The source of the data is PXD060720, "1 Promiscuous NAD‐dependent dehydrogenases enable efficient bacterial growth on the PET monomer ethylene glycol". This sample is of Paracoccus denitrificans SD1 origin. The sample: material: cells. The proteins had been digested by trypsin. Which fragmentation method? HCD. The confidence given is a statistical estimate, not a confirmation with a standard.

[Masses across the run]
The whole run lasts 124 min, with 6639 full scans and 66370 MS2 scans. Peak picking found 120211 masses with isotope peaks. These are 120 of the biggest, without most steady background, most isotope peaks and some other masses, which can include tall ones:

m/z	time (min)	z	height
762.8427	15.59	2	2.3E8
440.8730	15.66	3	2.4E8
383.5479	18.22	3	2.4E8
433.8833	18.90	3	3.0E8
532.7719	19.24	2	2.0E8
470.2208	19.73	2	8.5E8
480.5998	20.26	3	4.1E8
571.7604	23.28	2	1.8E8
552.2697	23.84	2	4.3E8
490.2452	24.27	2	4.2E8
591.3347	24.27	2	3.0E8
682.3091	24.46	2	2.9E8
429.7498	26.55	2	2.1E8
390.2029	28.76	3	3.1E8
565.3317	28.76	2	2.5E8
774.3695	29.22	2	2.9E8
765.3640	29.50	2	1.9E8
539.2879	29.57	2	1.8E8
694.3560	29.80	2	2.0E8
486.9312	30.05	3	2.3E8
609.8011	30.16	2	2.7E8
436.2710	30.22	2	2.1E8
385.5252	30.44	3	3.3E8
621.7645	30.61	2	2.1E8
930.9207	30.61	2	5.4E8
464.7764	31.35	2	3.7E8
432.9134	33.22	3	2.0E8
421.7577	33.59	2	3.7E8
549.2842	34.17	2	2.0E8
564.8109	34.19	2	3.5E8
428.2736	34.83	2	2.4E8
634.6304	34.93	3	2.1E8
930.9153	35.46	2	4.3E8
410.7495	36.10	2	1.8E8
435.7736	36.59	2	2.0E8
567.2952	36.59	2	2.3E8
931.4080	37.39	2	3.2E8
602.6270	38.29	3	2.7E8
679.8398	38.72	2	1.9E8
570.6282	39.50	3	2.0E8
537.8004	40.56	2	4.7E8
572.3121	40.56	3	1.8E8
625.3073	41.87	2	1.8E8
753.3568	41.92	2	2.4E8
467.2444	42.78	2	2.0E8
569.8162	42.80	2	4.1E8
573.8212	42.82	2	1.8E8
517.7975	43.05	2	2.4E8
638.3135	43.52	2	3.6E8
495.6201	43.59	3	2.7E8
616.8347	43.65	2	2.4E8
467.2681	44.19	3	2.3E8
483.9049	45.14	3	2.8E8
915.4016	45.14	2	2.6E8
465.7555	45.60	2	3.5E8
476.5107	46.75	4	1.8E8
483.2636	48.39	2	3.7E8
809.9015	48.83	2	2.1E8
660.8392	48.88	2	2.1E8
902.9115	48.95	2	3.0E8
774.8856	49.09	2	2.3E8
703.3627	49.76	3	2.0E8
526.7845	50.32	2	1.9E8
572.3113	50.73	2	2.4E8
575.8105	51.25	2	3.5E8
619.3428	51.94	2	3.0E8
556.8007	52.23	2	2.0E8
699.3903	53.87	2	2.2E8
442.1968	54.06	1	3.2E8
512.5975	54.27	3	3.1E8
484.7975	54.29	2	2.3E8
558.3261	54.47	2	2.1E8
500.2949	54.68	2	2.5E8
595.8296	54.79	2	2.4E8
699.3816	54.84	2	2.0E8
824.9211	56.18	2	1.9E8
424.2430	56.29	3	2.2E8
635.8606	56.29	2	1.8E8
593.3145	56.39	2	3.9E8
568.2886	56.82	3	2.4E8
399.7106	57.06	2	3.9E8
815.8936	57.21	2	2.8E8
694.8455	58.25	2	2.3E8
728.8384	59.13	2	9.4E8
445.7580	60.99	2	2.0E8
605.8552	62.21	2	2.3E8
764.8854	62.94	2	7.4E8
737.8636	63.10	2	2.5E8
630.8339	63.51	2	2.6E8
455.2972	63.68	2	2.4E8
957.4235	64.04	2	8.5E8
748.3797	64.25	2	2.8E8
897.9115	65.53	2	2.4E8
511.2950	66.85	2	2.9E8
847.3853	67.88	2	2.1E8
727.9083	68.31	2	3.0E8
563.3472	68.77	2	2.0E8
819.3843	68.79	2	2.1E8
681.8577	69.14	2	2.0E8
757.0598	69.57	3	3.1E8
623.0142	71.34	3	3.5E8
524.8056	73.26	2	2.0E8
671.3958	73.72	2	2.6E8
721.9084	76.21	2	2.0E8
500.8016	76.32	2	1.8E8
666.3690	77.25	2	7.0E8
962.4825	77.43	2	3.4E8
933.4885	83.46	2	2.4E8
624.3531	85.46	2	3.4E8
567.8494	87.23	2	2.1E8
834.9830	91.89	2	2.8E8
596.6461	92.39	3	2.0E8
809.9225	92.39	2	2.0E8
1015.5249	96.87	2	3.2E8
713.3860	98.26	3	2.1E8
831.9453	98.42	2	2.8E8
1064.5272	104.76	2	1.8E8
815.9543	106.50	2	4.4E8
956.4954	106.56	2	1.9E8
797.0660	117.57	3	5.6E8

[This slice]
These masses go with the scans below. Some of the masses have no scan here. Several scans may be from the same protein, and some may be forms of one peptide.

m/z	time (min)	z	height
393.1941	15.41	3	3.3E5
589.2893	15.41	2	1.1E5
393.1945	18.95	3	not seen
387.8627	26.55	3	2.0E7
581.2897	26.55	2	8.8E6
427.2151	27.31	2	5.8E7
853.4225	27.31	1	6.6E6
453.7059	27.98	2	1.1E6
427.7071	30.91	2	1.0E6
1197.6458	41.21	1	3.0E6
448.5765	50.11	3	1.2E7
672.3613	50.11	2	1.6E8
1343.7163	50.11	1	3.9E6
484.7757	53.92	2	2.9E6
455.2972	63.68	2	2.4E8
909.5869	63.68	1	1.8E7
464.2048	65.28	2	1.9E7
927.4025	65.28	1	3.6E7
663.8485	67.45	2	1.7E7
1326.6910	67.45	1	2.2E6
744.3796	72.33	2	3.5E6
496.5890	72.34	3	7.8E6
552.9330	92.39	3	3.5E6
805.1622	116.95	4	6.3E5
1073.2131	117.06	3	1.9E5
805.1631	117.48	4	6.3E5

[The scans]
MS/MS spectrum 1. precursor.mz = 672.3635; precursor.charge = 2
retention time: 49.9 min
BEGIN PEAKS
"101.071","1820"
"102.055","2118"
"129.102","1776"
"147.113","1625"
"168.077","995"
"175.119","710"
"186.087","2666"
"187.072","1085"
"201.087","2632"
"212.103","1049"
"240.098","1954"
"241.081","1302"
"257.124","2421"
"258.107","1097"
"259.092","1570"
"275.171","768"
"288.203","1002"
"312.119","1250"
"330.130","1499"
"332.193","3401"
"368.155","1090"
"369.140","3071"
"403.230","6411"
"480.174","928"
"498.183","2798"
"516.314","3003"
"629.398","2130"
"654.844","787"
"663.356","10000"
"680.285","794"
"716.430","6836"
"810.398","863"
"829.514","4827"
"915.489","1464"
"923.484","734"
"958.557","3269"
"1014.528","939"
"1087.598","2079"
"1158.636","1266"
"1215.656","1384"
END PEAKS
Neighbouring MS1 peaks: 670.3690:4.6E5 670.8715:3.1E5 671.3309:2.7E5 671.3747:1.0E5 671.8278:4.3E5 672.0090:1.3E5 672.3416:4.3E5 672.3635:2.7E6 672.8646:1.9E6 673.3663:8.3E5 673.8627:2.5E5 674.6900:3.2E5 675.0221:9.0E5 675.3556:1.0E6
Best candidate: QGAEELSLIAGQK
Match confidence: confident, 99%
Competing matches: none close
Source protein: Large ribosomal subunit protein uL5 (rplE, A1B039)
Ion assignments: 101.07 a1 | 102.06 Imm-E | 129.10 y1-H2O | 147.11 y1 | 168.08 b2-H2O | 186.09 b2 | 201.09 int. AE | 240.10 b3-NH3 | 241.08 int. EE-H2O | 257.12 b3 | 258.11 int. GAE | 259.09 int. EE | 275.17 y2 | 312.12 int. AEE-H2O | 330.13 int. AEE | 332.19 y3 | 368.16 b4-H2O | 369.14 b4-NH3 | 403.23 y4 | 498.18 b5-NH3 | 516.31 y5 | 629.40 y6 | 663.36 precursor-H2O^2 | 716.43 y7 | 810.40 b8-H2O | 829.51 y8 | 923.48 b9-H2O | 958.56 y9 | 1087.60 y10 | 1158.64 y11 | 1215.66 y12

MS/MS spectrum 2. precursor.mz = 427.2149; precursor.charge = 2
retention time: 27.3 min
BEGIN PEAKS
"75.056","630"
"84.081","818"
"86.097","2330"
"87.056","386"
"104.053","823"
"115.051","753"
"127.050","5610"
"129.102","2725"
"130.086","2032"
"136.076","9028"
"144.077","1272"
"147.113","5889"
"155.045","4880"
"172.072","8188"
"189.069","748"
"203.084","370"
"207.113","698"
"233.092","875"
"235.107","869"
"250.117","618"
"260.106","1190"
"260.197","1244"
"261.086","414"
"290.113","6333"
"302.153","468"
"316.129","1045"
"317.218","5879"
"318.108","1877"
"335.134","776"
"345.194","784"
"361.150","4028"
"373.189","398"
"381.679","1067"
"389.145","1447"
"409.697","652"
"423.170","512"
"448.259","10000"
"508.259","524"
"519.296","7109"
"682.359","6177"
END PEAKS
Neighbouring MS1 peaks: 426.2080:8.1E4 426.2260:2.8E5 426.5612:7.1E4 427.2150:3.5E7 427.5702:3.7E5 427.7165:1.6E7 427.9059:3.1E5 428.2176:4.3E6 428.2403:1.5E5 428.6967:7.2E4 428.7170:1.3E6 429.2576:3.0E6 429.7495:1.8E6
Best candidate: GNYAMGLK
Match confidence: confident, 99%
Competing matches: none close
Source protein: Large ribosomal subunit protein uL5 (rplE, A1B039)
Ion assignments: 84.08 Imm-K-NH3 | 86.10 Imm-L/I | 87.06 Imm-N | 104.05 Imm-M | 129.10 y1-H2O | 130.09 y1-NH3 | 136.08 Imm-Y | 144.08 a2 | 147.11 y1 | 155.05 b2-NH3 | 172.07 b2 | 189.07 int. MG | 203.08 int. AM | 207.11 int. YA-CO | 235.11 int. YA | 260.11 int. AMG | 260.20 y2 | 302.15 int. MGL | 317.22 y3 | 318.11 b3-NH3 | 335.13 b3 | 373.19 int. AMGL | 389.15 b4-NH3 | 423.17 int. YAMG | 448.26 y4 | 519.30 y5 | 682.36 y6

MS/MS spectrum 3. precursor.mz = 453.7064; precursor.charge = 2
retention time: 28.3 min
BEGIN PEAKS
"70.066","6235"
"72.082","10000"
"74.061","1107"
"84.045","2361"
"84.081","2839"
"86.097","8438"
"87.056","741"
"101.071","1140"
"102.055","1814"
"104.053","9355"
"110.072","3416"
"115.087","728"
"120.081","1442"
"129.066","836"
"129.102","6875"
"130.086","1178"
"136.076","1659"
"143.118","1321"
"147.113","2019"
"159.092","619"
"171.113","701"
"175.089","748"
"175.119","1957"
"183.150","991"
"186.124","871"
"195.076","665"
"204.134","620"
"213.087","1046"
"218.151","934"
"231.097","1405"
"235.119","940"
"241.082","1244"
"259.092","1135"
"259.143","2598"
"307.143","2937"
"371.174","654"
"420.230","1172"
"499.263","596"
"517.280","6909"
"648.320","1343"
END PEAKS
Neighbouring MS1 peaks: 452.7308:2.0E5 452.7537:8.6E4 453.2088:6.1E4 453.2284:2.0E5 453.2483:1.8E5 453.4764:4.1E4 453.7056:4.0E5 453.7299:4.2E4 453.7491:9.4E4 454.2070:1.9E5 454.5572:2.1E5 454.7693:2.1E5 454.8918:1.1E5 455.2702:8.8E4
Best candidate: EEMPLGCK
Match confidence: probable, 90%
Competing matches: none close
Source protein: Large ribosomal subunit protein uL5 (rplE, A1B039)
Ion assignments: 70.07 Imm-P | 84.05 Imm-E-H2O | 84.08 Imm-K-NH3 | 86.10 Imm-L/I | 102.06 a1 | 104.05 Imm-M | 129.10 y1-H2O | 130.09 y1-NH3 | 143.12 int. LG-CO | 147.11 y1 | 171.11 int. LG | 231.10 a2 | 241.08 b2-H2O | 259.09 b2 | 259.14 y5^2 | 307.14 y3 | 371.17 int. PLGC | 420.23 y4 | 517.28 y5 | 648.32 y6

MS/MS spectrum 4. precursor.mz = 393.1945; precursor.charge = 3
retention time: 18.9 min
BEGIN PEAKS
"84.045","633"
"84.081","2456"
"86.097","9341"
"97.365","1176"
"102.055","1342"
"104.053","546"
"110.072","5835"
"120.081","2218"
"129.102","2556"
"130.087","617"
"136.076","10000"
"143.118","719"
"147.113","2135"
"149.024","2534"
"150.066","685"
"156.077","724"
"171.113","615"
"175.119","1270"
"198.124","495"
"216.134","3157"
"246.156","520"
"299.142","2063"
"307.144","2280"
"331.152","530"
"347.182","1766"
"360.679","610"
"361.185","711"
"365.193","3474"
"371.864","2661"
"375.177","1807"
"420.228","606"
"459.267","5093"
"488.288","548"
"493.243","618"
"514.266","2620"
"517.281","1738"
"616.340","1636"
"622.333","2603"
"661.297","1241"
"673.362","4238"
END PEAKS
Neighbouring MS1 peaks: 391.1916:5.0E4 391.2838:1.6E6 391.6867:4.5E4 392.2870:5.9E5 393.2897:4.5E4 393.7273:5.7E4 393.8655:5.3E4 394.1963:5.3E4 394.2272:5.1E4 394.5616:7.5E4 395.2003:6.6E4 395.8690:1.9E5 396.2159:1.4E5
Compared with scan 3, the neutral mass is about 271.16 Da heavier. The peaks in common include scan 3's y1, y3, y4 and y5.
Best candidate: VREEM[+15.9949]PLGCK
Match confidence: probable, 90%
Competing matches: none close
Source protein: Large ribosomal subunit protein uL5 (rplE, A1B039)
Ion assignments: 84.05 Imm-E-H2O | 84.08 Imm-K-NH3 | 86.10 Imm-L/I | 102.06 Imm-E | 104.05 Imm-M | 120.08 b2-NH3^2 | 129.10 y1-H2O | 130.09 y1-NH3 | 147.11 y1 | 307.14 y3 | 331.15 b5^2 | 371.86 precursor-CH4SO^3 | 420.23 y4 | 514.27 b4 | 517.28 y5 | 661.30 b5

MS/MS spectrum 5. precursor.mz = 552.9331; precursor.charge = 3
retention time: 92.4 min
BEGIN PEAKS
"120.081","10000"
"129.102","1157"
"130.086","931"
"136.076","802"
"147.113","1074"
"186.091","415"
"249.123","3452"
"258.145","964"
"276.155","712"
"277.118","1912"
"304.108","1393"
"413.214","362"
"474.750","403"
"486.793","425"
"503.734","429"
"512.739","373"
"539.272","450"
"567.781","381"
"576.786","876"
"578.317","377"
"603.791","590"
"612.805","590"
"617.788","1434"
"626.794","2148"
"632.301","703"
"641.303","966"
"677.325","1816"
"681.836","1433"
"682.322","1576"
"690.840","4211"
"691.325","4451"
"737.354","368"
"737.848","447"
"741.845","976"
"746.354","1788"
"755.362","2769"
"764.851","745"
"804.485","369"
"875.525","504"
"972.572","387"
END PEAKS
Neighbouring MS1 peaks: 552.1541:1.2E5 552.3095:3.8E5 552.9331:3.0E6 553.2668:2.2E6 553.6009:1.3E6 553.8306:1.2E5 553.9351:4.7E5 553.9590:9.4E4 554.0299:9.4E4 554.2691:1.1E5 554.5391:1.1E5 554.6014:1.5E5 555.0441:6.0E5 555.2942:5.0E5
Best candidate: no reliable match

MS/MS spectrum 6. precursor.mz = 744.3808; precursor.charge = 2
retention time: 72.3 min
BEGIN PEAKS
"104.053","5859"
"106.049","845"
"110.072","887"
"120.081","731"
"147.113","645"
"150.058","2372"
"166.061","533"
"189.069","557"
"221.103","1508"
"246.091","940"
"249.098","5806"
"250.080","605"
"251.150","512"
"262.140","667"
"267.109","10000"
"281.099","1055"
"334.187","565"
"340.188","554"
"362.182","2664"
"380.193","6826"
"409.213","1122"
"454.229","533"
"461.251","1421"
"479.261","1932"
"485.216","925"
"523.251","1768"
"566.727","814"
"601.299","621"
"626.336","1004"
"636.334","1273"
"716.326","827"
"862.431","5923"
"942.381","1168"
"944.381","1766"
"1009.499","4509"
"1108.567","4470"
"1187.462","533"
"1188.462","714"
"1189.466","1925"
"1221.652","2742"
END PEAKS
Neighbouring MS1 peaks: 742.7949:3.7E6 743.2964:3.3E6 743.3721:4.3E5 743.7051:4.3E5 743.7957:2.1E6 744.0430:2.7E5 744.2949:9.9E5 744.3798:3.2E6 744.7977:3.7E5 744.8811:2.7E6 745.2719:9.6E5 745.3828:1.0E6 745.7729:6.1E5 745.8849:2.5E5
Best candidate: EHIVFPEINFDK
Match confidence: confident, 99%
Competing matches: none close
Source protein: Large ribosomal subunit protein uL5 (rplE, A1B039)
Ion assignments: 110.07 Imm-H | 120.08 Imm-F | 147.11 y1 | 249.10 b2-H2O | 251.15 int. HI | 262.14 y2 | 267.11 b2 | 340.19 int. PEI | 362.18 b3-H2O | 380.19 b3 | 454.23 int. PEIN | 461.25 b4-H2O | 479.26 b4 | 523.25 y4 | 601.30 int. PEINF | 636.33 y5 | 716.33 int. PEINFD | 862.43 y7 | 1009.50 y8 | 1108.57 y9 | 1221.65 y10

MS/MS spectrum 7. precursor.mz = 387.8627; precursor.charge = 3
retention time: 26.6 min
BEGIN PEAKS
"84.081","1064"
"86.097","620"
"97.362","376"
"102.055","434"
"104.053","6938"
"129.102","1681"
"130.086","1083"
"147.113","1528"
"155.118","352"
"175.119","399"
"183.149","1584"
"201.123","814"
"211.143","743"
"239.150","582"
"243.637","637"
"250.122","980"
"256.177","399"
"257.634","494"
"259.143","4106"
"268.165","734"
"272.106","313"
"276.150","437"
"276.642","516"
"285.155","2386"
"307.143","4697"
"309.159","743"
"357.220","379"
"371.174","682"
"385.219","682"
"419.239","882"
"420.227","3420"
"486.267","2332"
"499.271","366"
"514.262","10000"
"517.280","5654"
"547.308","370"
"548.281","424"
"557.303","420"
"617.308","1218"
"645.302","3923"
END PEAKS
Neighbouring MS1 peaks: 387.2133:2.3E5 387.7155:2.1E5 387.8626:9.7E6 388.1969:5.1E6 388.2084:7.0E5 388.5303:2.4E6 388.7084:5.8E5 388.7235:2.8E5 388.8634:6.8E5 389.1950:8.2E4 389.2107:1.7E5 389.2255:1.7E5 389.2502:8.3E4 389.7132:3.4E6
Compared with scan 4, the neutral mass is about 16.00 Da lighter. The peaks in common include that scan's b4, y1, y3, y4 and y5. Shifted by that mass: scan 4's b5 to 645.30.
Best candidate: VREEMPLGCK
Match confidence: probable, 90%
Competing matches: none close
Source protein: Large ribosomal subunit protein uL5 (rplE, A1B039)
Ion assignments: 84.08 Imm-K-NH3 | 86.10 Imm-L/I | 102.06 Imm-E | 104.05 Imm-M | 129.10 y1-H2O | 130.09 y1-NH3 | 147.11 y1 | 183.15 int. PL-CO | 211.14 int. PL | 239.15 b2-NH3 | 250.12 y2 | 256.18 b2 | 257.63 b4^2 | 259.14 y5^2 | 268.17 int. PLG | 307.14 y3 | 357.22 a3 | 371.17 int. PLGC | 385.22 b3 | 420.23 y4 | 486.27 a4 | 514.26 b4 | 517.28 y5 | 617.31 a5 | 645.30 b5

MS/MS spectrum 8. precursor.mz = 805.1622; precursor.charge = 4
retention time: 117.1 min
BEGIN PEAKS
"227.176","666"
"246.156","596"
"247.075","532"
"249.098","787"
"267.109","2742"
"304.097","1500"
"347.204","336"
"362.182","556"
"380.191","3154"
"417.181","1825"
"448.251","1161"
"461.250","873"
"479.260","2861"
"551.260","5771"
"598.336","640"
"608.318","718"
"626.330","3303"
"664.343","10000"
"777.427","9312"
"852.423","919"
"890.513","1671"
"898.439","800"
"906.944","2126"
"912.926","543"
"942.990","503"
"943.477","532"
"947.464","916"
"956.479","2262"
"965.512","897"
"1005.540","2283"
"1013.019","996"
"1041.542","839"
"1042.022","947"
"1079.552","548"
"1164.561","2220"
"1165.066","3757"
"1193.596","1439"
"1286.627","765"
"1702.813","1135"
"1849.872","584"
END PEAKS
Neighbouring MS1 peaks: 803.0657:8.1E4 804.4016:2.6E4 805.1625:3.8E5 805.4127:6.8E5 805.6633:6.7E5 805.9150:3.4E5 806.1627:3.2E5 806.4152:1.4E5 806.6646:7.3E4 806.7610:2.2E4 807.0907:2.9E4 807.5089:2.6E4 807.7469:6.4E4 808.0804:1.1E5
Against scan 6, the neutral mass is about 1729.87 Da heavier. Recurring here: that scan's b2, b3 and b4.
Best candidate: EHIVFPEINFDKVDEVLGMDIIICTTAR
Match confidence: probable, 90%
Competing matches: none close
Source protein: Large ribosomal subunit protein uL5 (rplE, A1B039)
Ion assignments: 227.18 int. II | 246.16 y2 | 247.08 int. MD | 249.10 b2-H2O | 267.11 b2 | 304.10 int. GMD | 347.20 y3 | 362.18 b3-H2O | 380.19 b3 | 417.18 int. LGMD | 448.25 y4 | 461.25 b4-H2O | 479.26 b4 | 551.26 y5 | 598.34 a5 | 608.32 b5-H2O | 626.33 b5 | 664.34 y6 | 777.43 y7 | 852.42 b7 | 890.51 y8 | 906.94 b15^2 | 947.46 b16-H2O^2 | 956.48 b16^2 | 965.51 b8 | 1005.54 y9 | 1013.02 b17^2 | 1079.55 b9 | 1164.56 b20^2 | 1165.07 b20^2 M+1 | 1193.60 y11

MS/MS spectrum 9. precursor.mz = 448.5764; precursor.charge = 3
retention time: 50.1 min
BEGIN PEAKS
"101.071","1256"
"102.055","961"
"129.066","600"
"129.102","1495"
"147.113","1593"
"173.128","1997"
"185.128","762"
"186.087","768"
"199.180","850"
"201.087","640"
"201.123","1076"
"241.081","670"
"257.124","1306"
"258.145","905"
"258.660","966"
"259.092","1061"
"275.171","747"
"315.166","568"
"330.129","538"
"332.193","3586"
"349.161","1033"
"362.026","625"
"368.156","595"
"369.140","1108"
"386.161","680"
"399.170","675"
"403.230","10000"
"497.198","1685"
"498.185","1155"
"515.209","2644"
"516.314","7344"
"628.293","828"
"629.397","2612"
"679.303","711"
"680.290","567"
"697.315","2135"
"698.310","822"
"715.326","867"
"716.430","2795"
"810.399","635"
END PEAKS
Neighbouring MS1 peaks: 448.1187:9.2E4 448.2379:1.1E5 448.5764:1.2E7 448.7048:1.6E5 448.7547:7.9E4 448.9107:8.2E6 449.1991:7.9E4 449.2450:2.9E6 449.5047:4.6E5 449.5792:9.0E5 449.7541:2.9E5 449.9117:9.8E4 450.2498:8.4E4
Same neutral mass as scan 1, at another charge and at about the same time. The peaks in common include that scan's b3, y1, y2, y3, y4, y5, y6 and y7.
Best candidate: QGAEELSLIAGQK
Match confidence: confident, 99%
Competing matches: none close
Source protein: Large ribosomal subunit protein uL5 (rplE, A1B039)
Ion assignments: 101.07 a1 | 102.06 Imm-E | 129.07 int. GA | 129.10 y1-H2O | 147.11 y1 | 173.13 int. LS-CO | 185.13 int. IA | 186.09 b2 | 201.09 int. AE | 201.12 int. LS | 241.08 int. EE-H2O | 257.12 b3 | 258.15 y2-NH3 | 258.66 y5^2 | 259.09 int. EE | 275.17 y2 | 315.17 y3-NH3 | 330.13 int. AEE | 332.19 y3 | 368.16 b4-H2O | 369.14 b4-NH3 | 403.23 y4 | 497.20 b5-H2O | 498.19 b5-NH3 | 515.21 b5 | 516.31 y5 | 628.29 b6 | 629.40 y6 | 697.32 b7-H2O | 715.33 b7 | 716.43 y7 | 810.40 b8-H2O

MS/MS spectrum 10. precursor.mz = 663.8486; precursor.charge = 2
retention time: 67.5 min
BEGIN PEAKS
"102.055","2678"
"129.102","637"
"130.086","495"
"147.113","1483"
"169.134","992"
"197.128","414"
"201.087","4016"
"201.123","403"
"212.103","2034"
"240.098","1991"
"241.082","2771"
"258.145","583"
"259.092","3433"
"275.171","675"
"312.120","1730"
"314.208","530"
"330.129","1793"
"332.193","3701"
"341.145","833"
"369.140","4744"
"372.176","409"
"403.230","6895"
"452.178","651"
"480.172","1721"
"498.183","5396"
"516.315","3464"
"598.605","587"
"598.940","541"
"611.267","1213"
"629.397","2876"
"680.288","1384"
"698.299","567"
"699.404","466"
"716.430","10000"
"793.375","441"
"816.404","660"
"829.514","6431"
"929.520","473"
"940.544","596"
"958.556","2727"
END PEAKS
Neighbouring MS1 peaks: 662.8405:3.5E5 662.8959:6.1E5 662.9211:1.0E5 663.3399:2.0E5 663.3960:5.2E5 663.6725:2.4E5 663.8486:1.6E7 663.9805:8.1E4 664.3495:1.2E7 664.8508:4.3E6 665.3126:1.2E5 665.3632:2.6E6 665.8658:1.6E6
Relative to scan 9, the neutral mass is about 17.02 Da lighter. Recurring here: scan 9's y1, y2, y3, y4, y5, y6 and y7. Shifted by that mass: scan 9's b3 to 240.10, b5 to 498.18, b6 to 611.27, b7 to 698.30.
Best candidate: (pyro)-QGAEELSLIAGQK
Match confidence: confident, 99%
Competing matches: none close
Source protein: Large ribosomal subunit protein uL5 (rplE, A1B039)
Ion assignments: 102.06 Imm-E | 129.10 y1-H2O | 130.09 y1-NH3 | 147.11 y1 | 201.09 int. AE | 201.12 int. LS | 212.10 a3 | 240.10 b3 | 241.08 int. EE-H2O | 258.15 y2-NH3 | 259.09 int. EE | 275.17 y2 | 312.12 int. AEE-H2O | 314.21 int. LSL | 330.13 int. AEE | 332.19 y3 | 341.15 a4 | 369.14 b4 | 372.18 int. EEL | 403.23 y4 | 480.17 b5-H2O | 498.18 b5 | 516.32 y5 | 611.27 b6 | 629.40 y6 | 680.29 b7-H2O | 698.30 b7 | 699.40 y7-NH3 | 716.43 y7 | 793.38 b8-H2O | 829.51 y8 | 940.54 y9-H2O | 958.56 y9

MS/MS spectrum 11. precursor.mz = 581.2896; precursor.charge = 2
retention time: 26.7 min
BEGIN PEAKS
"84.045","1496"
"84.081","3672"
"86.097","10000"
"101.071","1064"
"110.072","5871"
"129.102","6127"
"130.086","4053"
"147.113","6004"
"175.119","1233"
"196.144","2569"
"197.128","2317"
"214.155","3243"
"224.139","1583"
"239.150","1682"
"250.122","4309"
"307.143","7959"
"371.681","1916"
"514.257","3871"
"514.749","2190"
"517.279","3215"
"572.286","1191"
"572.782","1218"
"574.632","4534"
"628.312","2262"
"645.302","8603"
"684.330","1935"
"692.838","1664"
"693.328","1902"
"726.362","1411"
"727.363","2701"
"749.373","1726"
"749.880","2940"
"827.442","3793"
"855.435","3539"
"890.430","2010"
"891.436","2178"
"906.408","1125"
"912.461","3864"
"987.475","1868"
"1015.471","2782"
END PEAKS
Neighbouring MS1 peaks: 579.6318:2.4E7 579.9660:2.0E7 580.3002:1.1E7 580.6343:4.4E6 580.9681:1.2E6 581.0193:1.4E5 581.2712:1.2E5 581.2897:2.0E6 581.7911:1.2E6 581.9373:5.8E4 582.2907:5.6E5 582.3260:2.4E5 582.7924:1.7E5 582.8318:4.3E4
Same neutral mass as scan 7, at another charge and at about the same time. Shared peaks include that scan's b4, b5, y1, y2, y3 and y5.
Best candidate: VREEMPLGCK
Match confidence: probable, 90%
Competing matches: none close
Source protein: Large ribosomal subunit protein uL5 (rplE, A1B039)
Ion assignments: 84.05 Imm-E-H2O | 84.08 Imm-K-NH3 | 86.10 Imm-L/I | 129.10 y1-H2O | 130.09 y1-NH3 | 147.11 y1 | 239.15 b2-NH3 | 250.12 y2 | 307.14 y3 | 371.68 b6^2 | 514.26 b4 | 517.28 y5 | 572.29 precursor-H2O^2 | 572.78 precursor-NH3^2 | 645.30 b5 | 827.44 a7 | 855.44 b7 | 906.41 y8 | 912.46 b8 | 987.48 a9 | 1015.47 b9

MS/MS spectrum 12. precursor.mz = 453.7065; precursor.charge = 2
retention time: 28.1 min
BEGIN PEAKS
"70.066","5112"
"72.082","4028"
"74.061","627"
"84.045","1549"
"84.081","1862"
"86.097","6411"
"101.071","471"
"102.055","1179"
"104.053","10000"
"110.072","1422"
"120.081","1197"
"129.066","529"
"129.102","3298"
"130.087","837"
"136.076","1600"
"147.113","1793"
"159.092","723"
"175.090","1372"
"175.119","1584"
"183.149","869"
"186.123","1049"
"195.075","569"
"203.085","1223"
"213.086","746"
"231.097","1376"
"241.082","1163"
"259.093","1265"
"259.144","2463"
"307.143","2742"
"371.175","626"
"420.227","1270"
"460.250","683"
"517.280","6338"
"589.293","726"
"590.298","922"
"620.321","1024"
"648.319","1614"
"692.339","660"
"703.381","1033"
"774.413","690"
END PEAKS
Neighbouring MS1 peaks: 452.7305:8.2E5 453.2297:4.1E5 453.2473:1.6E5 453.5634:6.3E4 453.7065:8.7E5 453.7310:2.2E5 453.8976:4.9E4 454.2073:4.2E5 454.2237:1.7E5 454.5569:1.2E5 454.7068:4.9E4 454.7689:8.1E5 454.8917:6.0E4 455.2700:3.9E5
The same precursor as scan 3 and at about the same time. Shared peaks include that scan's b2, y1, y3, y4, y5, y5^2 and y6.
Best candidate: EEMPLGCK
Match confidence: probable, 90%
Competing matches: none close
Source protein: Large ribosomal subunit protein uL5 (rplE, A1B039)
Ion assignments: 70.07 Imm-P | 84.05 Imm-E-H2O | 84.08 Imm-K-NH3 | 86.10 Imm-L/I | 102.06 a1 | 104.05 Imm-M | 129.10 y1-H2O | 130.09 y1-NH3 | 147.11 y1 | 231.10 a2 | 241.08 b2-H2O | 259.09 b2 | 259.14 y5^2 | 307.14 y3 | 371.18 int. PLGC | 420.23 y4 | 517.28 y5 | 648.32 y6

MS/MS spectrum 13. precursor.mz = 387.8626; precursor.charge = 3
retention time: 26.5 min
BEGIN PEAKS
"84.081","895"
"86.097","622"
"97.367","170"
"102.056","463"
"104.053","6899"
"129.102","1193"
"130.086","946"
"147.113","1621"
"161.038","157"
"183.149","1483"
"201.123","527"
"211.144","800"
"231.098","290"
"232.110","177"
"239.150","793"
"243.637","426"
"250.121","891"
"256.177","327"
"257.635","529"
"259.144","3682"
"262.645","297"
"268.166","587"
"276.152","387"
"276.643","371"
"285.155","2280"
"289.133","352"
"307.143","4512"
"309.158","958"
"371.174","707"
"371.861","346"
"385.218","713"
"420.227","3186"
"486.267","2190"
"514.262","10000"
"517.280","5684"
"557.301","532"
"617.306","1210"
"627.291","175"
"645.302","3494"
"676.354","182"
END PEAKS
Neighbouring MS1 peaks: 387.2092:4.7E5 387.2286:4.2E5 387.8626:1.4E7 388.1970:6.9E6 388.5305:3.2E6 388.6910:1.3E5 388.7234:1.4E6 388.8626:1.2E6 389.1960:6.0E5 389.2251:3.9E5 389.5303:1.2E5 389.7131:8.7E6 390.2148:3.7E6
Same precursor as scan 7 and at about the same time. Recurring here: scan 7's b4^2, b5, y1, y2, y3, y4, y5 and y5^2.
Best candidate: VREEMPLGCK
Match confidence: probable, 90%
Competing matches: none close
Source protein: Large ribosomal subunit protein uL5 (rplE, A1B039)
Ion assignments: 84.08 Imm-K-NH3 | 86.10 Imm-L/I | 102.06 Imm-E | 104.05 Imm-M | 129.10 y1-H2O | 130.09 y1-NH3 | 147.11 y1 | 161.04 int. GC | 183.15 int. PL-CO | 211.14 int. PL | 232.11 y2-H2O | 239.15 b2-NH3 | 250.12 y2 | 256.18 b2 | 257.64 b4^2 | 259.14 y5^2 | 268.17 int. PLG | 289.13 y3-H2O | 307.14 y3 | 371.17 int. PLGC | 385.22 b3 | 420.23 y4 | 486.27 a4 | 514.26 b4 | 517.28 y5 | 617.31 a5 | 627.29 b5-H2O | 645.30 b5

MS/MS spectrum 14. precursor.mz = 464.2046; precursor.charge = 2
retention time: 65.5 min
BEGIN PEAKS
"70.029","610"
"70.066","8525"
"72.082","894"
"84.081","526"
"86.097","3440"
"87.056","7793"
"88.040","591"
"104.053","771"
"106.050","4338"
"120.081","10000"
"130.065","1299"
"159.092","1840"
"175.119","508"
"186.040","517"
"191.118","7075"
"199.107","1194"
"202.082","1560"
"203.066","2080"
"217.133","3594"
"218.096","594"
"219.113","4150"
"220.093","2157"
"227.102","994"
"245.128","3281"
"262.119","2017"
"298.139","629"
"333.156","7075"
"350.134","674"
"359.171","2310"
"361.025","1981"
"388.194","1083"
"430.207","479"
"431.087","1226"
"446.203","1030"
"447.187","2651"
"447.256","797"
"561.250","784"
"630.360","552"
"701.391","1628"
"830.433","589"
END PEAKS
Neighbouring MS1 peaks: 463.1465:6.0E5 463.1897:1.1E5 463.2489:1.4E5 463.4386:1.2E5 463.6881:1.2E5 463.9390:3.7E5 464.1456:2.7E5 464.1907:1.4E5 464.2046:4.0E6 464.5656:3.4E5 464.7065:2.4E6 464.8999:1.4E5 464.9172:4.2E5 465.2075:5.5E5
Best candidate: AFNMPFNS
Match confidence: confident, 99%
Competing matches: none close
Source protein: Large ribosomal subunit protein uL5 (rplE, A1B039)
Ion assignments: 70.07 Imm-P | 87.06 Imm-N | 88.04 y1-H2O | 104.05 Imm-M | 106.05 y1 | 120.08 Imm-F | 191.12 a2 | 202.08 y2-H2O | 203.07 y2-NH3 | 217.13 int. PF-CO | 219.11 b2 | 220.09 y2 | 245.13 int. PF | 262.12 int. FN | 333.16 b3 | 350.13 y3-NH3 | 359.17 int. PFN | 446.20 y4-H2O | 447.19 y4-NH3 | 561.25 b5

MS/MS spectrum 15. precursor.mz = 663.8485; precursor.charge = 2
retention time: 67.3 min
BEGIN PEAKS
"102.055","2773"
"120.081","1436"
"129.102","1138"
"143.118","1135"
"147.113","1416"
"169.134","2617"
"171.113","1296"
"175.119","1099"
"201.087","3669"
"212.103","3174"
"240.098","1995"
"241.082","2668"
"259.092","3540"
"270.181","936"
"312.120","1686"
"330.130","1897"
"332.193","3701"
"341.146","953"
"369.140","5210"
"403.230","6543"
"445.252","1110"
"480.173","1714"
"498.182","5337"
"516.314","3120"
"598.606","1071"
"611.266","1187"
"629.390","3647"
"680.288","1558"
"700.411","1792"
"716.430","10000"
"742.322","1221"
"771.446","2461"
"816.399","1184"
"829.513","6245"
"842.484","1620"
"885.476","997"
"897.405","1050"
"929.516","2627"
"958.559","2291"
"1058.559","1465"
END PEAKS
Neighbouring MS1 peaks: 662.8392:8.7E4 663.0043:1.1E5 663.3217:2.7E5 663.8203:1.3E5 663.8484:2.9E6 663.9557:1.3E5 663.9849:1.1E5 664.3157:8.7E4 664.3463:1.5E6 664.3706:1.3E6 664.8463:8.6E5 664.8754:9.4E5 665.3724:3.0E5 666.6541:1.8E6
The same precursor as scan 10 and at about the same time. The peaks in common include scan 10's b6, y1, y3, y4, y5, y7, y8 and y9.
Best candidate: (pyro)-QGAEELSLIAGQK
Match confidence: confident, 99%
Competing matches: none close
Source protein: Large ribosomal subunit protein uL5 (rplE, A1B039)
Ion assignments: 102.06 Imm-E | 129.10 y1-H2O | 147.11 y1 | 201.09 int. AE | 212.10 a3 | 240.10 b3 | 241.08 int. EE-H2O | 259.09 int. EE | 312.12 int. AEE-H2O | 330.13 int. AEE | 332.19 y3 | 341.15 a4 | 369.14 b4 | 403.23 y4 | 480.17 b5-H2O | 498.18 b5 | 516.31 y5 | 611.27 b6 | 680.29 b7-H2O | 716.43 y7 | 829.51 y8 | 958.56 y9

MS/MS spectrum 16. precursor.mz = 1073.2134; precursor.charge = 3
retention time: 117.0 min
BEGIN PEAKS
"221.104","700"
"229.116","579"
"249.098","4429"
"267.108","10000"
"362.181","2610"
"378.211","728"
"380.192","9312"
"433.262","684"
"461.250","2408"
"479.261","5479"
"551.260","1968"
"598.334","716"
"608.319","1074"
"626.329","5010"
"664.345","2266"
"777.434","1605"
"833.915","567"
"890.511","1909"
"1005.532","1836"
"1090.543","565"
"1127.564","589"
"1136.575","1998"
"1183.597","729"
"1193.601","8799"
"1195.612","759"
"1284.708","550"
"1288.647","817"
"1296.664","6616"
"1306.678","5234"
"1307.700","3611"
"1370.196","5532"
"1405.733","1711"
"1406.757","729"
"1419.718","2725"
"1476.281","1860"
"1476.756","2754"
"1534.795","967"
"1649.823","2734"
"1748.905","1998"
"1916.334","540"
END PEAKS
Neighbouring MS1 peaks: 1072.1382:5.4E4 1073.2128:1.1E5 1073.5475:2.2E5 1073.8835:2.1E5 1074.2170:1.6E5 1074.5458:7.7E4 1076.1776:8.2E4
Same neutral mass as scan 8, at another charge and at about the same time. Recurring here: scan 8's b4, b5, y5, y6, y7, y8, y9 and y11.
Best candidate: EHIVFPEINFDKVDEVLGMDIIICTTAR
Match confidence: probable, 90%
Competing matches: none close
Source protein: Large ribosomal subunit protein uL5 (rplE, A1B039)
Ion assignments: 229.12 int. EV | 249.10 b2-H2O | 267.11 b2 | 362.18 b3-H2O | 380.19 b3 | 461.25 b4-H2O | 479.26 b4 | 551.26 y5 | 598.33 a5 | 608.32 b5-H2O | 626.33 b5 | 664.35 y6 | 777.43 y7 | 833.92 b14-NH3^2 | 890.51 y8 | 1005.53 y9 | 1136.58 y10 | 1183.60 y21^2 | 1193.60 y11 | 1296.66 y23^2 | 1306.68 y12 | 1370.20 y24^2 | 1405.73 y13 | 1419.72 y25^2 | 1476.28 y26^2 | 1534.80 y14 | 1649.82 y15 | 1748.91 y16

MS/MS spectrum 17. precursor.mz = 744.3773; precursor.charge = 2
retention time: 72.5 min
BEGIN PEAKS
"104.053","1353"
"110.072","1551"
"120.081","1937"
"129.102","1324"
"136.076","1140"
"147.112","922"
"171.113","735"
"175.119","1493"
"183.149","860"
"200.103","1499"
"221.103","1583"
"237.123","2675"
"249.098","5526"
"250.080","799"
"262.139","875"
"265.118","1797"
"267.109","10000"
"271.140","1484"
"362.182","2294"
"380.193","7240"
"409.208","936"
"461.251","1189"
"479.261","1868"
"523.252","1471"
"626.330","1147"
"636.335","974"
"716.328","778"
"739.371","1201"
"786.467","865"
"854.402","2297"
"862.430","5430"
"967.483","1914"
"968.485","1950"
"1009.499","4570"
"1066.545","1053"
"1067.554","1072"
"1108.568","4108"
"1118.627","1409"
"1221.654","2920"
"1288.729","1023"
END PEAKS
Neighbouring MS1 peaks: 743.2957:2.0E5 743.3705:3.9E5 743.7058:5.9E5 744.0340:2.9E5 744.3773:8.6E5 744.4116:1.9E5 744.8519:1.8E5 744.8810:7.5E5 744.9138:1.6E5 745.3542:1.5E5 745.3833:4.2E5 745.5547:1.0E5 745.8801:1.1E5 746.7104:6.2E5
The same precursor as scan 6 and at about the same time. Recurring here: that scan's y1, y2, y4, y5, y7, y8, y9 and y10.
Best candidate: EHIVFPEINFDK
Match confidence: confident, 99%
Competing matches: none close
Source protein: Large ribosomal subunit protein uL5 (rplE, A1B039)
Ion assignments: 110.07 Imm-H | 120.08 Imm-F | 129.10 y1-H2O | 147.11 y1 | 249.10 b2-H2O | 262.14 y2 | 267.11 b2 | 362.18 b3-H2O | 380.19 b3 | 409.21 y3 | 461.25 b4-H2O | 479.26 b4 | 523.25 y4 | 626.33 b5 | 636.34 y5 | 716.33 int. PEINFD | 862.43 y7 | 1009.50 y8 | 1108.57 y9 | 1221.65 y10

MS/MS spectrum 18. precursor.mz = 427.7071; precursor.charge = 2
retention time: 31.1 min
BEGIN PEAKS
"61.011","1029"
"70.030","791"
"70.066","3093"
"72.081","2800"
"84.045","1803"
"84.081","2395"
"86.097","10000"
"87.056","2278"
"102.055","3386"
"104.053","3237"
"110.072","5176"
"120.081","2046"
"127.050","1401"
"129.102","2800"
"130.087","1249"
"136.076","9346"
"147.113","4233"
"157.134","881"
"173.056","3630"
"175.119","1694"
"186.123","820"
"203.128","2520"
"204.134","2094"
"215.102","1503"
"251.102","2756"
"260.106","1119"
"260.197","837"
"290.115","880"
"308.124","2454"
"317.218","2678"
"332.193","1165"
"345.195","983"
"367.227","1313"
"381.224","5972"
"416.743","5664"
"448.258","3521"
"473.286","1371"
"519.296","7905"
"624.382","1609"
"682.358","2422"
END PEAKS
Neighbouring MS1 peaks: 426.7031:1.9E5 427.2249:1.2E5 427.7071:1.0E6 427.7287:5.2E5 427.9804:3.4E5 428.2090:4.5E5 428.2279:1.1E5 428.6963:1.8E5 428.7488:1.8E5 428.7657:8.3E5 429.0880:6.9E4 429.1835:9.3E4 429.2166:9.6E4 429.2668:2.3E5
Against scan 2, this peptide measures about 0.98 Da heavier. Recurring here: scan 2's y1, y2, y3, y4, y5 and y6. Moved by the same mass: scan 2's b2 to 173.06.
Best candidate: GN(deam)YAMGLK
Match confidence: confident, 98%
Competing matches: none close
Source protein: Large ribosomal subunit protein uL5 (rplE, A1B039)
Ion assignments: 84.08 Imm-K-NH3 | 86.10 Imm-L/I | 104.05 Imm-M | 129.10 y1-H2O | 130.09 y1-NH3 | 136.08 Imm-Y | 147.11 y1 | 173.06 b2 | 260.11 int. AMG | 260.20 y2 | 308.12 a3 | 317.22 y3 | 448.26 y4 | 519.30 y5 | 682.36 y6

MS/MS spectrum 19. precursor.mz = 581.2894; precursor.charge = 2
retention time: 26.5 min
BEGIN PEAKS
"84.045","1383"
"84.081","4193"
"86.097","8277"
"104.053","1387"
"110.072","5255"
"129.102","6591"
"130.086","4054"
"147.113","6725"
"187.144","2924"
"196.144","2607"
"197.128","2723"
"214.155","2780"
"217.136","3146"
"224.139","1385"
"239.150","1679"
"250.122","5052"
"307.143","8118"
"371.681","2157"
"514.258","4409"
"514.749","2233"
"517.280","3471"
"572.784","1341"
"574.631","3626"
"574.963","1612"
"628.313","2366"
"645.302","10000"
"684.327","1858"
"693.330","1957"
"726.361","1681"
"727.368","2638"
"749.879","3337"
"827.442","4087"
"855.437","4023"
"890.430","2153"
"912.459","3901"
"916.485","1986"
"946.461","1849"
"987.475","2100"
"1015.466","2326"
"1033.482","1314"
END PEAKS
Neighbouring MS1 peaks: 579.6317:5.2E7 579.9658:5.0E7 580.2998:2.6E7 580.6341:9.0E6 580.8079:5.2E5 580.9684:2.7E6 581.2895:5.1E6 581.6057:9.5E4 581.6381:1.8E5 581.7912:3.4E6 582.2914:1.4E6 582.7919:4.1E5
The same precursor as scan 11 and at about the same time. The peaks in common include scan 11's b6^2, b7, b8, b9, y1, y2, y3 and y5.
Best candidate: VREEMPLGCK
Match confidence: probable, 90%
Competing matches: none close
Source protein: Large ribosomal subunit protein uL5 (rplE, A1B039)
Ion assignments: 84.05 Imm-E-H2O | 84.08 Imm-K-NH3 | 86.10 Imm-L/I | 104.05 Imm-M | 129.10 y1-H2O | 130.09 y1-NH3 | 147.11 y1 | 239.15 b2-NH3 | 250.12 y2 | 307.14 y3 | 371.68 b6^2 | 514.26 b4 | 517.28 y5 | 645.30 b5 | 827.44 a7 | 855.44 b7 | 912.46 b8 | 987.48 a9 | 1015.47 b9

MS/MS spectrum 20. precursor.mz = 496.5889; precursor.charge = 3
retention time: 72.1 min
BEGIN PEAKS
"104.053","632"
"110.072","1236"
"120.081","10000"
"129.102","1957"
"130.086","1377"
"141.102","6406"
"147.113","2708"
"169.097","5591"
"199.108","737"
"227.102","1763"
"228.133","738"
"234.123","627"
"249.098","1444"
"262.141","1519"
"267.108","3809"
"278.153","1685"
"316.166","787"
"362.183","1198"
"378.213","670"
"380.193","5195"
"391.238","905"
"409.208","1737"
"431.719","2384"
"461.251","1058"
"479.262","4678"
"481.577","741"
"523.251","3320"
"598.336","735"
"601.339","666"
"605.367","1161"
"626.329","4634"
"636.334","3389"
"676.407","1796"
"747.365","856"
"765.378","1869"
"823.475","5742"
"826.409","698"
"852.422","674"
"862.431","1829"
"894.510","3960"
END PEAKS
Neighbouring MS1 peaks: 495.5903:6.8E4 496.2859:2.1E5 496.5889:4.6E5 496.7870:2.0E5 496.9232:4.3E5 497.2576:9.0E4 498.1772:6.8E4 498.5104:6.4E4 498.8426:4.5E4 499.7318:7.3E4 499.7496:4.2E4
The same neutral mass as scan 6, in a different charge state and at about the same time. Shared peaks include scan 6's b2, b3, b4, y1, y2, y4, y5 and y7.
Best candidate: EHIVFPEINFDK
Match confidence: confident, 99%
Competing matches: none close
Source protein: Large ribosomal subunit protein uL5 (rplE, A1B039)
Ion assignments: 110.07 Imm-H | 120.08 Imm-F | 129.10 y1-H2O | 130.09 y1-NH3 | 147.11 y1 | 199.11 int. PE-CO | 227.10 int. PE | 228.13 int. IN | 249.10 b2-H2O | 262.14 y2 | 267.11 b2 | 362.18 b3-H2O | 380.19 b3 | 409.21 y3 | 431.72 y7^2 | 461.25 b4-H2O | 479.26 b4 | 523.25 y4 | 598.34 a5 | 626.33 b5 | 636.33 y5 | 747.37 y6-H2O | 765.38 y6 | 852.42 b7 | 862.43 y7

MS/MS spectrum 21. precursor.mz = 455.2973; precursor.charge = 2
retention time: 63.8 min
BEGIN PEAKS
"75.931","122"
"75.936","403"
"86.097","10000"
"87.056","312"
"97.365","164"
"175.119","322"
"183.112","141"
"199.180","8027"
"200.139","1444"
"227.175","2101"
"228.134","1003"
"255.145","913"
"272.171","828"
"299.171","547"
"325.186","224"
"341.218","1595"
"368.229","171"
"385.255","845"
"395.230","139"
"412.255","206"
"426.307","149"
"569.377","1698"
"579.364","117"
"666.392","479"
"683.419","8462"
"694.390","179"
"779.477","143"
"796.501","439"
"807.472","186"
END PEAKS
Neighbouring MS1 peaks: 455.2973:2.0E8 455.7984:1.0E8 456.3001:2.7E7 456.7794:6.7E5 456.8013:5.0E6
Best candidate: LINIALPR
Match confidence: confident, 98%
Competing matches: none close
Source protein: Large ribosomal subunit protein uL5 (rplE, A1B039)
Ion assignments: 86.10 Imm-L/I | 87.06 Imm-N | 175.12 y1 | 199.18 a2 | 200.14 int. IN-CO | 227.18 b2 | 228.13 int. IN | 255.15 y2-NH3 | 272.17 y2 | 299.17 int. NIA | 341.22 b3 | 368.23 y3-NH3 | 385.26 y3 | 412.26 int. INIA | 569.38 y5 | 666.39 y6-NH3 | 683.42 y6 | 779.48 y7-NH3 | 796.50 y7

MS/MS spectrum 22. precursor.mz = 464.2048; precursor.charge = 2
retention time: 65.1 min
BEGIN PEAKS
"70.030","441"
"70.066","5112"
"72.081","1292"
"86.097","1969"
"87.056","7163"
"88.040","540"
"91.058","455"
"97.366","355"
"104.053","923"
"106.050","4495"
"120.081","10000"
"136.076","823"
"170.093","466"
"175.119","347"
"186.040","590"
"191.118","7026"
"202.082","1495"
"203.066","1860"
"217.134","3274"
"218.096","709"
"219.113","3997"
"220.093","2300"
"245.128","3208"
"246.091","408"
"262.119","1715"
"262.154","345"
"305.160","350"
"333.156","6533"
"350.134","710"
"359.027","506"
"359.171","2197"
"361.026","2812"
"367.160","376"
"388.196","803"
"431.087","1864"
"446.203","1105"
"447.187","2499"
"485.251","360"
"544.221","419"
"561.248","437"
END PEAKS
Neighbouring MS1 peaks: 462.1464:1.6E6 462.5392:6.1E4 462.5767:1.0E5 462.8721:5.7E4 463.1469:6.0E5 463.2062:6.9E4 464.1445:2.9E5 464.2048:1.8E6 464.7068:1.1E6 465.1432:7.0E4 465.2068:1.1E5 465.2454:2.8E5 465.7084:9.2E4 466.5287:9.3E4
Same precursor as scan 14 and at about the same time. Recurring here: that scan's b2, b3, b5, y1 and y2.
Best candidate: AFNMPFNS
Match confidence: confident, 99%
Competing matches: none close
Source protein: Large ribosomal subunit protein uL5 (rplE, A1B039)
Ion assignments: 70.07 Imm-P | 87.06 Imm-N | 88.04 y1-H2O | 104.05 Imm-M | 106.05 y1 | 120.08 Imm-F | 191.12 a2 | 202.08 y2-H2O | 203.07 y2-NH3 | 217.13 int. PF-CO | 218.10 int. NM-CO | 219.11 b2 | 220.09 y2 | 245.13 int. PF | 246.09 int. NM | 262.12 int. FN | 305.16 a3 | 333.16 b3 | 350.13 y3-NH3 | 359.17 int. PFN | 367.16 y3 | 446.20 y4-H2O | 447.19 y4-NH3 | 544.22 b5-NH3 | 561.25 b5

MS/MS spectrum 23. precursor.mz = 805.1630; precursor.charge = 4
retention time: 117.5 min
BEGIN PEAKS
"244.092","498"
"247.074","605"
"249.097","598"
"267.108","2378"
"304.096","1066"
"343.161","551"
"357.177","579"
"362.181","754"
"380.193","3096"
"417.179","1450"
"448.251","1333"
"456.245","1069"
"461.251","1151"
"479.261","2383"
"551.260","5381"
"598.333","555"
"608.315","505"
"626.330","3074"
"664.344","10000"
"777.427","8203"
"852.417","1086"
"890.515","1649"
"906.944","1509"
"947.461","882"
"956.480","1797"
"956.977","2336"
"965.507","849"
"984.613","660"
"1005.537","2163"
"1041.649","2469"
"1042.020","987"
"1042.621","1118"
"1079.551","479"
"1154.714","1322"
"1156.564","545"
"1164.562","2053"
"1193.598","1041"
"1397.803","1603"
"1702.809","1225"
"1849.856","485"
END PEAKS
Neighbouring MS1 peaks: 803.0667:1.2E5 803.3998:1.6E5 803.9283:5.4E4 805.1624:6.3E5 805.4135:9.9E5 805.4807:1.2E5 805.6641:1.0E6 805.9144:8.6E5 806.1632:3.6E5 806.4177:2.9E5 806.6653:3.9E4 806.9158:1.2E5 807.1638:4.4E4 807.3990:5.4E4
Same precursor as scan 8 and at about the same time. Shared peaks include scan 8's b20^2, y4, y5, y6, y7, y8, y9 and y11.
Best candidate: EHIVFPEINFDKVDEVLGMDIIICTTAR
Match confidence: probable, 90%
Competing matches: none close
Source protein: Large ribosomal subunit protein uL5 (rplE, A1B039)
Ion assignments: 247.07 int. MD | 249.10 b2-H2O | 267.11 b2 | 304.10 int. GMD | 357.18 int. EIN | 362.18 b3-H2O | 380.19 b3 | 417.18 int. LGMD | 448.25 y4 | 461.25 b4-H2O | 479.26 b4 | 551.26 y5 | 598.33 a5 | 608.32 b5-H2O | 626.33 b5 | 664.34 y6 | 777.43 y7 | 852.42 b7 | 890.52 y8 | 906.94 b15^2 | 956.48 b16^2 | 956.98 b16^2 M+1 | 965.51 b8 | 1005.54 y9 | 1079.55 b9 | 1164.56 b20^2 | 1193.60 y11

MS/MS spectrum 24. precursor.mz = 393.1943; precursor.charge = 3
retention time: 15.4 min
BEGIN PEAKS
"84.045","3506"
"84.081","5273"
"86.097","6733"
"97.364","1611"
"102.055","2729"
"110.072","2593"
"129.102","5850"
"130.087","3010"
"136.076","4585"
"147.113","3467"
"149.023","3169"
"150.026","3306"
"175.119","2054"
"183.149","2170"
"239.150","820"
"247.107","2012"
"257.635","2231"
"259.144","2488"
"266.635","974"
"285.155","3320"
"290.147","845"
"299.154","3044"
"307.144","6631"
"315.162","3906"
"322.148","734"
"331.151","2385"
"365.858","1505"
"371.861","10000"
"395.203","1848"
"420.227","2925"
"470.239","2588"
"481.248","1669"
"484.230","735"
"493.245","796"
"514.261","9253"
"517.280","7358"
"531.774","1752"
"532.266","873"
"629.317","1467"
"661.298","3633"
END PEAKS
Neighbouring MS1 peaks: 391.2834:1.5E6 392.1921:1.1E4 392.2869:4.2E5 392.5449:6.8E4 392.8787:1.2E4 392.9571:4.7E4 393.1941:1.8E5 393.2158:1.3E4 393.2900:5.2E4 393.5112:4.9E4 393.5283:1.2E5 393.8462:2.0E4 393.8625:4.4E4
The same precursor as scan 4, but 4 min earlier. Shared peaks include that scan's b4, b5, b5^2, y1, y3, y4 and y5.
Best candidate: VREEM[+15.9949]PLGCK
Match confidence: probable, 90%
Competing matches: none close
Source protein: Large ribosomal subunit protein uL5 (rplE, A1B039)
Ion assignments: 84.05 Imm-E-H2O | 84.08 Imm-K-NH3 | 86.10 Imm-L/I | 102.06 Imm-E | 129.10 y1-H2O | 130.09 y1-NH3 | 147.11 y1 | 239.15 b2-NH3 | 257.64 b4^2 | 259.14 y5^2 | 307.14 y3 | 322.15 b5-H2O^2 | 331.15 b5^2 | 371.86 precursor-CH4SO^3 | 420.23 y4 | 514.26 b4 | 517.28 y5 | 661.30 b5

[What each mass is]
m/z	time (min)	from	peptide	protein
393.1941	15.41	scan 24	VREEM[+15.9949]PLGCK	rplE
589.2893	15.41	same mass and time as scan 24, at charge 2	VREEM[+15.9949]PLGCK	rplE
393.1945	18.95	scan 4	VREEM[+15.9949]PLGCK	rplE
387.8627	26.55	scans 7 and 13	VREEMPLGCK	rplE
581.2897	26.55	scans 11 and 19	VREEMPLGCK	rplE
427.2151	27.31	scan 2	GNYAMGLK	rplE
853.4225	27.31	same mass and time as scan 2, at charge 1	GNYAMGLK	rplE
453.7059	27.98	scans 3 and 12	EEMPLGCK	rplE
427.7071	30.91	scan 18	GN(deam)YAMGLK	rplE
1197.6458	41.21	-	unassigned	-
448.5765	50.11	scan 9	QGAEELSLIAGQK	rplE
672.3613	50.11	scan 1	QGAEELSLIAGQK	rplE
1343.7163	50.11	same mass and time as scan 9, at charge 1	QGAEELSLIAGQK	rplE
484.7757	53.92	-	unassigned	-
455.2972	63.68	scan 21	LINIALPR	rplE
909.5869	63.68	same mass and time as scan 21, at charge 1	LINIALPR	rplE
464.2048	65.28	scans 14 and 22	AFNMPFNS	rplE
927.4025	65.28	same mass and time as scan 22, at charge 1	AFNMPFNS	rplE
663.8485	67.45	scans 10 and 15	(pyro)-QGAEELSLIAGQK	rplE
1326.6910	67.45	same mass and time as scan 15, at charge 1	(pyro)-QGAEELSLIAGQK	rplE
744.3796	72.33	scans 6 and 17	EHIVFPEINFDK	rplE
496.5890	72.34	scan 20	EHIVFPEINFDK	rplE
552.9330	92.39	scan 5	unassigned	-
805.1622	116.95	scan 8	EHIVFPEINFDKVDEVLGMDIIICTTAR	rplE
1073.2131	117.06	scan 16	EHIVFPEINFDKVDEVLGMDIIICTTAR	rplE
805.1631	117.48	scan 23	EHIVFPEINFDKVDEVLGMDIIICTTAR	rplE

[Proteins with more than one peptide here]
- Scans 1, 2, 3, 4, 6, 7, 8, 9, 10, 11, 12, 13, 14, 15, 16, 17, 18, 19, 20, 21, 22, 23 and 24: 8 peptides of Large ribosomal subunit protein uL5 (rplE, A1B039). These scans cover residues 59-71, 86-95, 110-117, 133-168 and 179-186 of its 186 residues.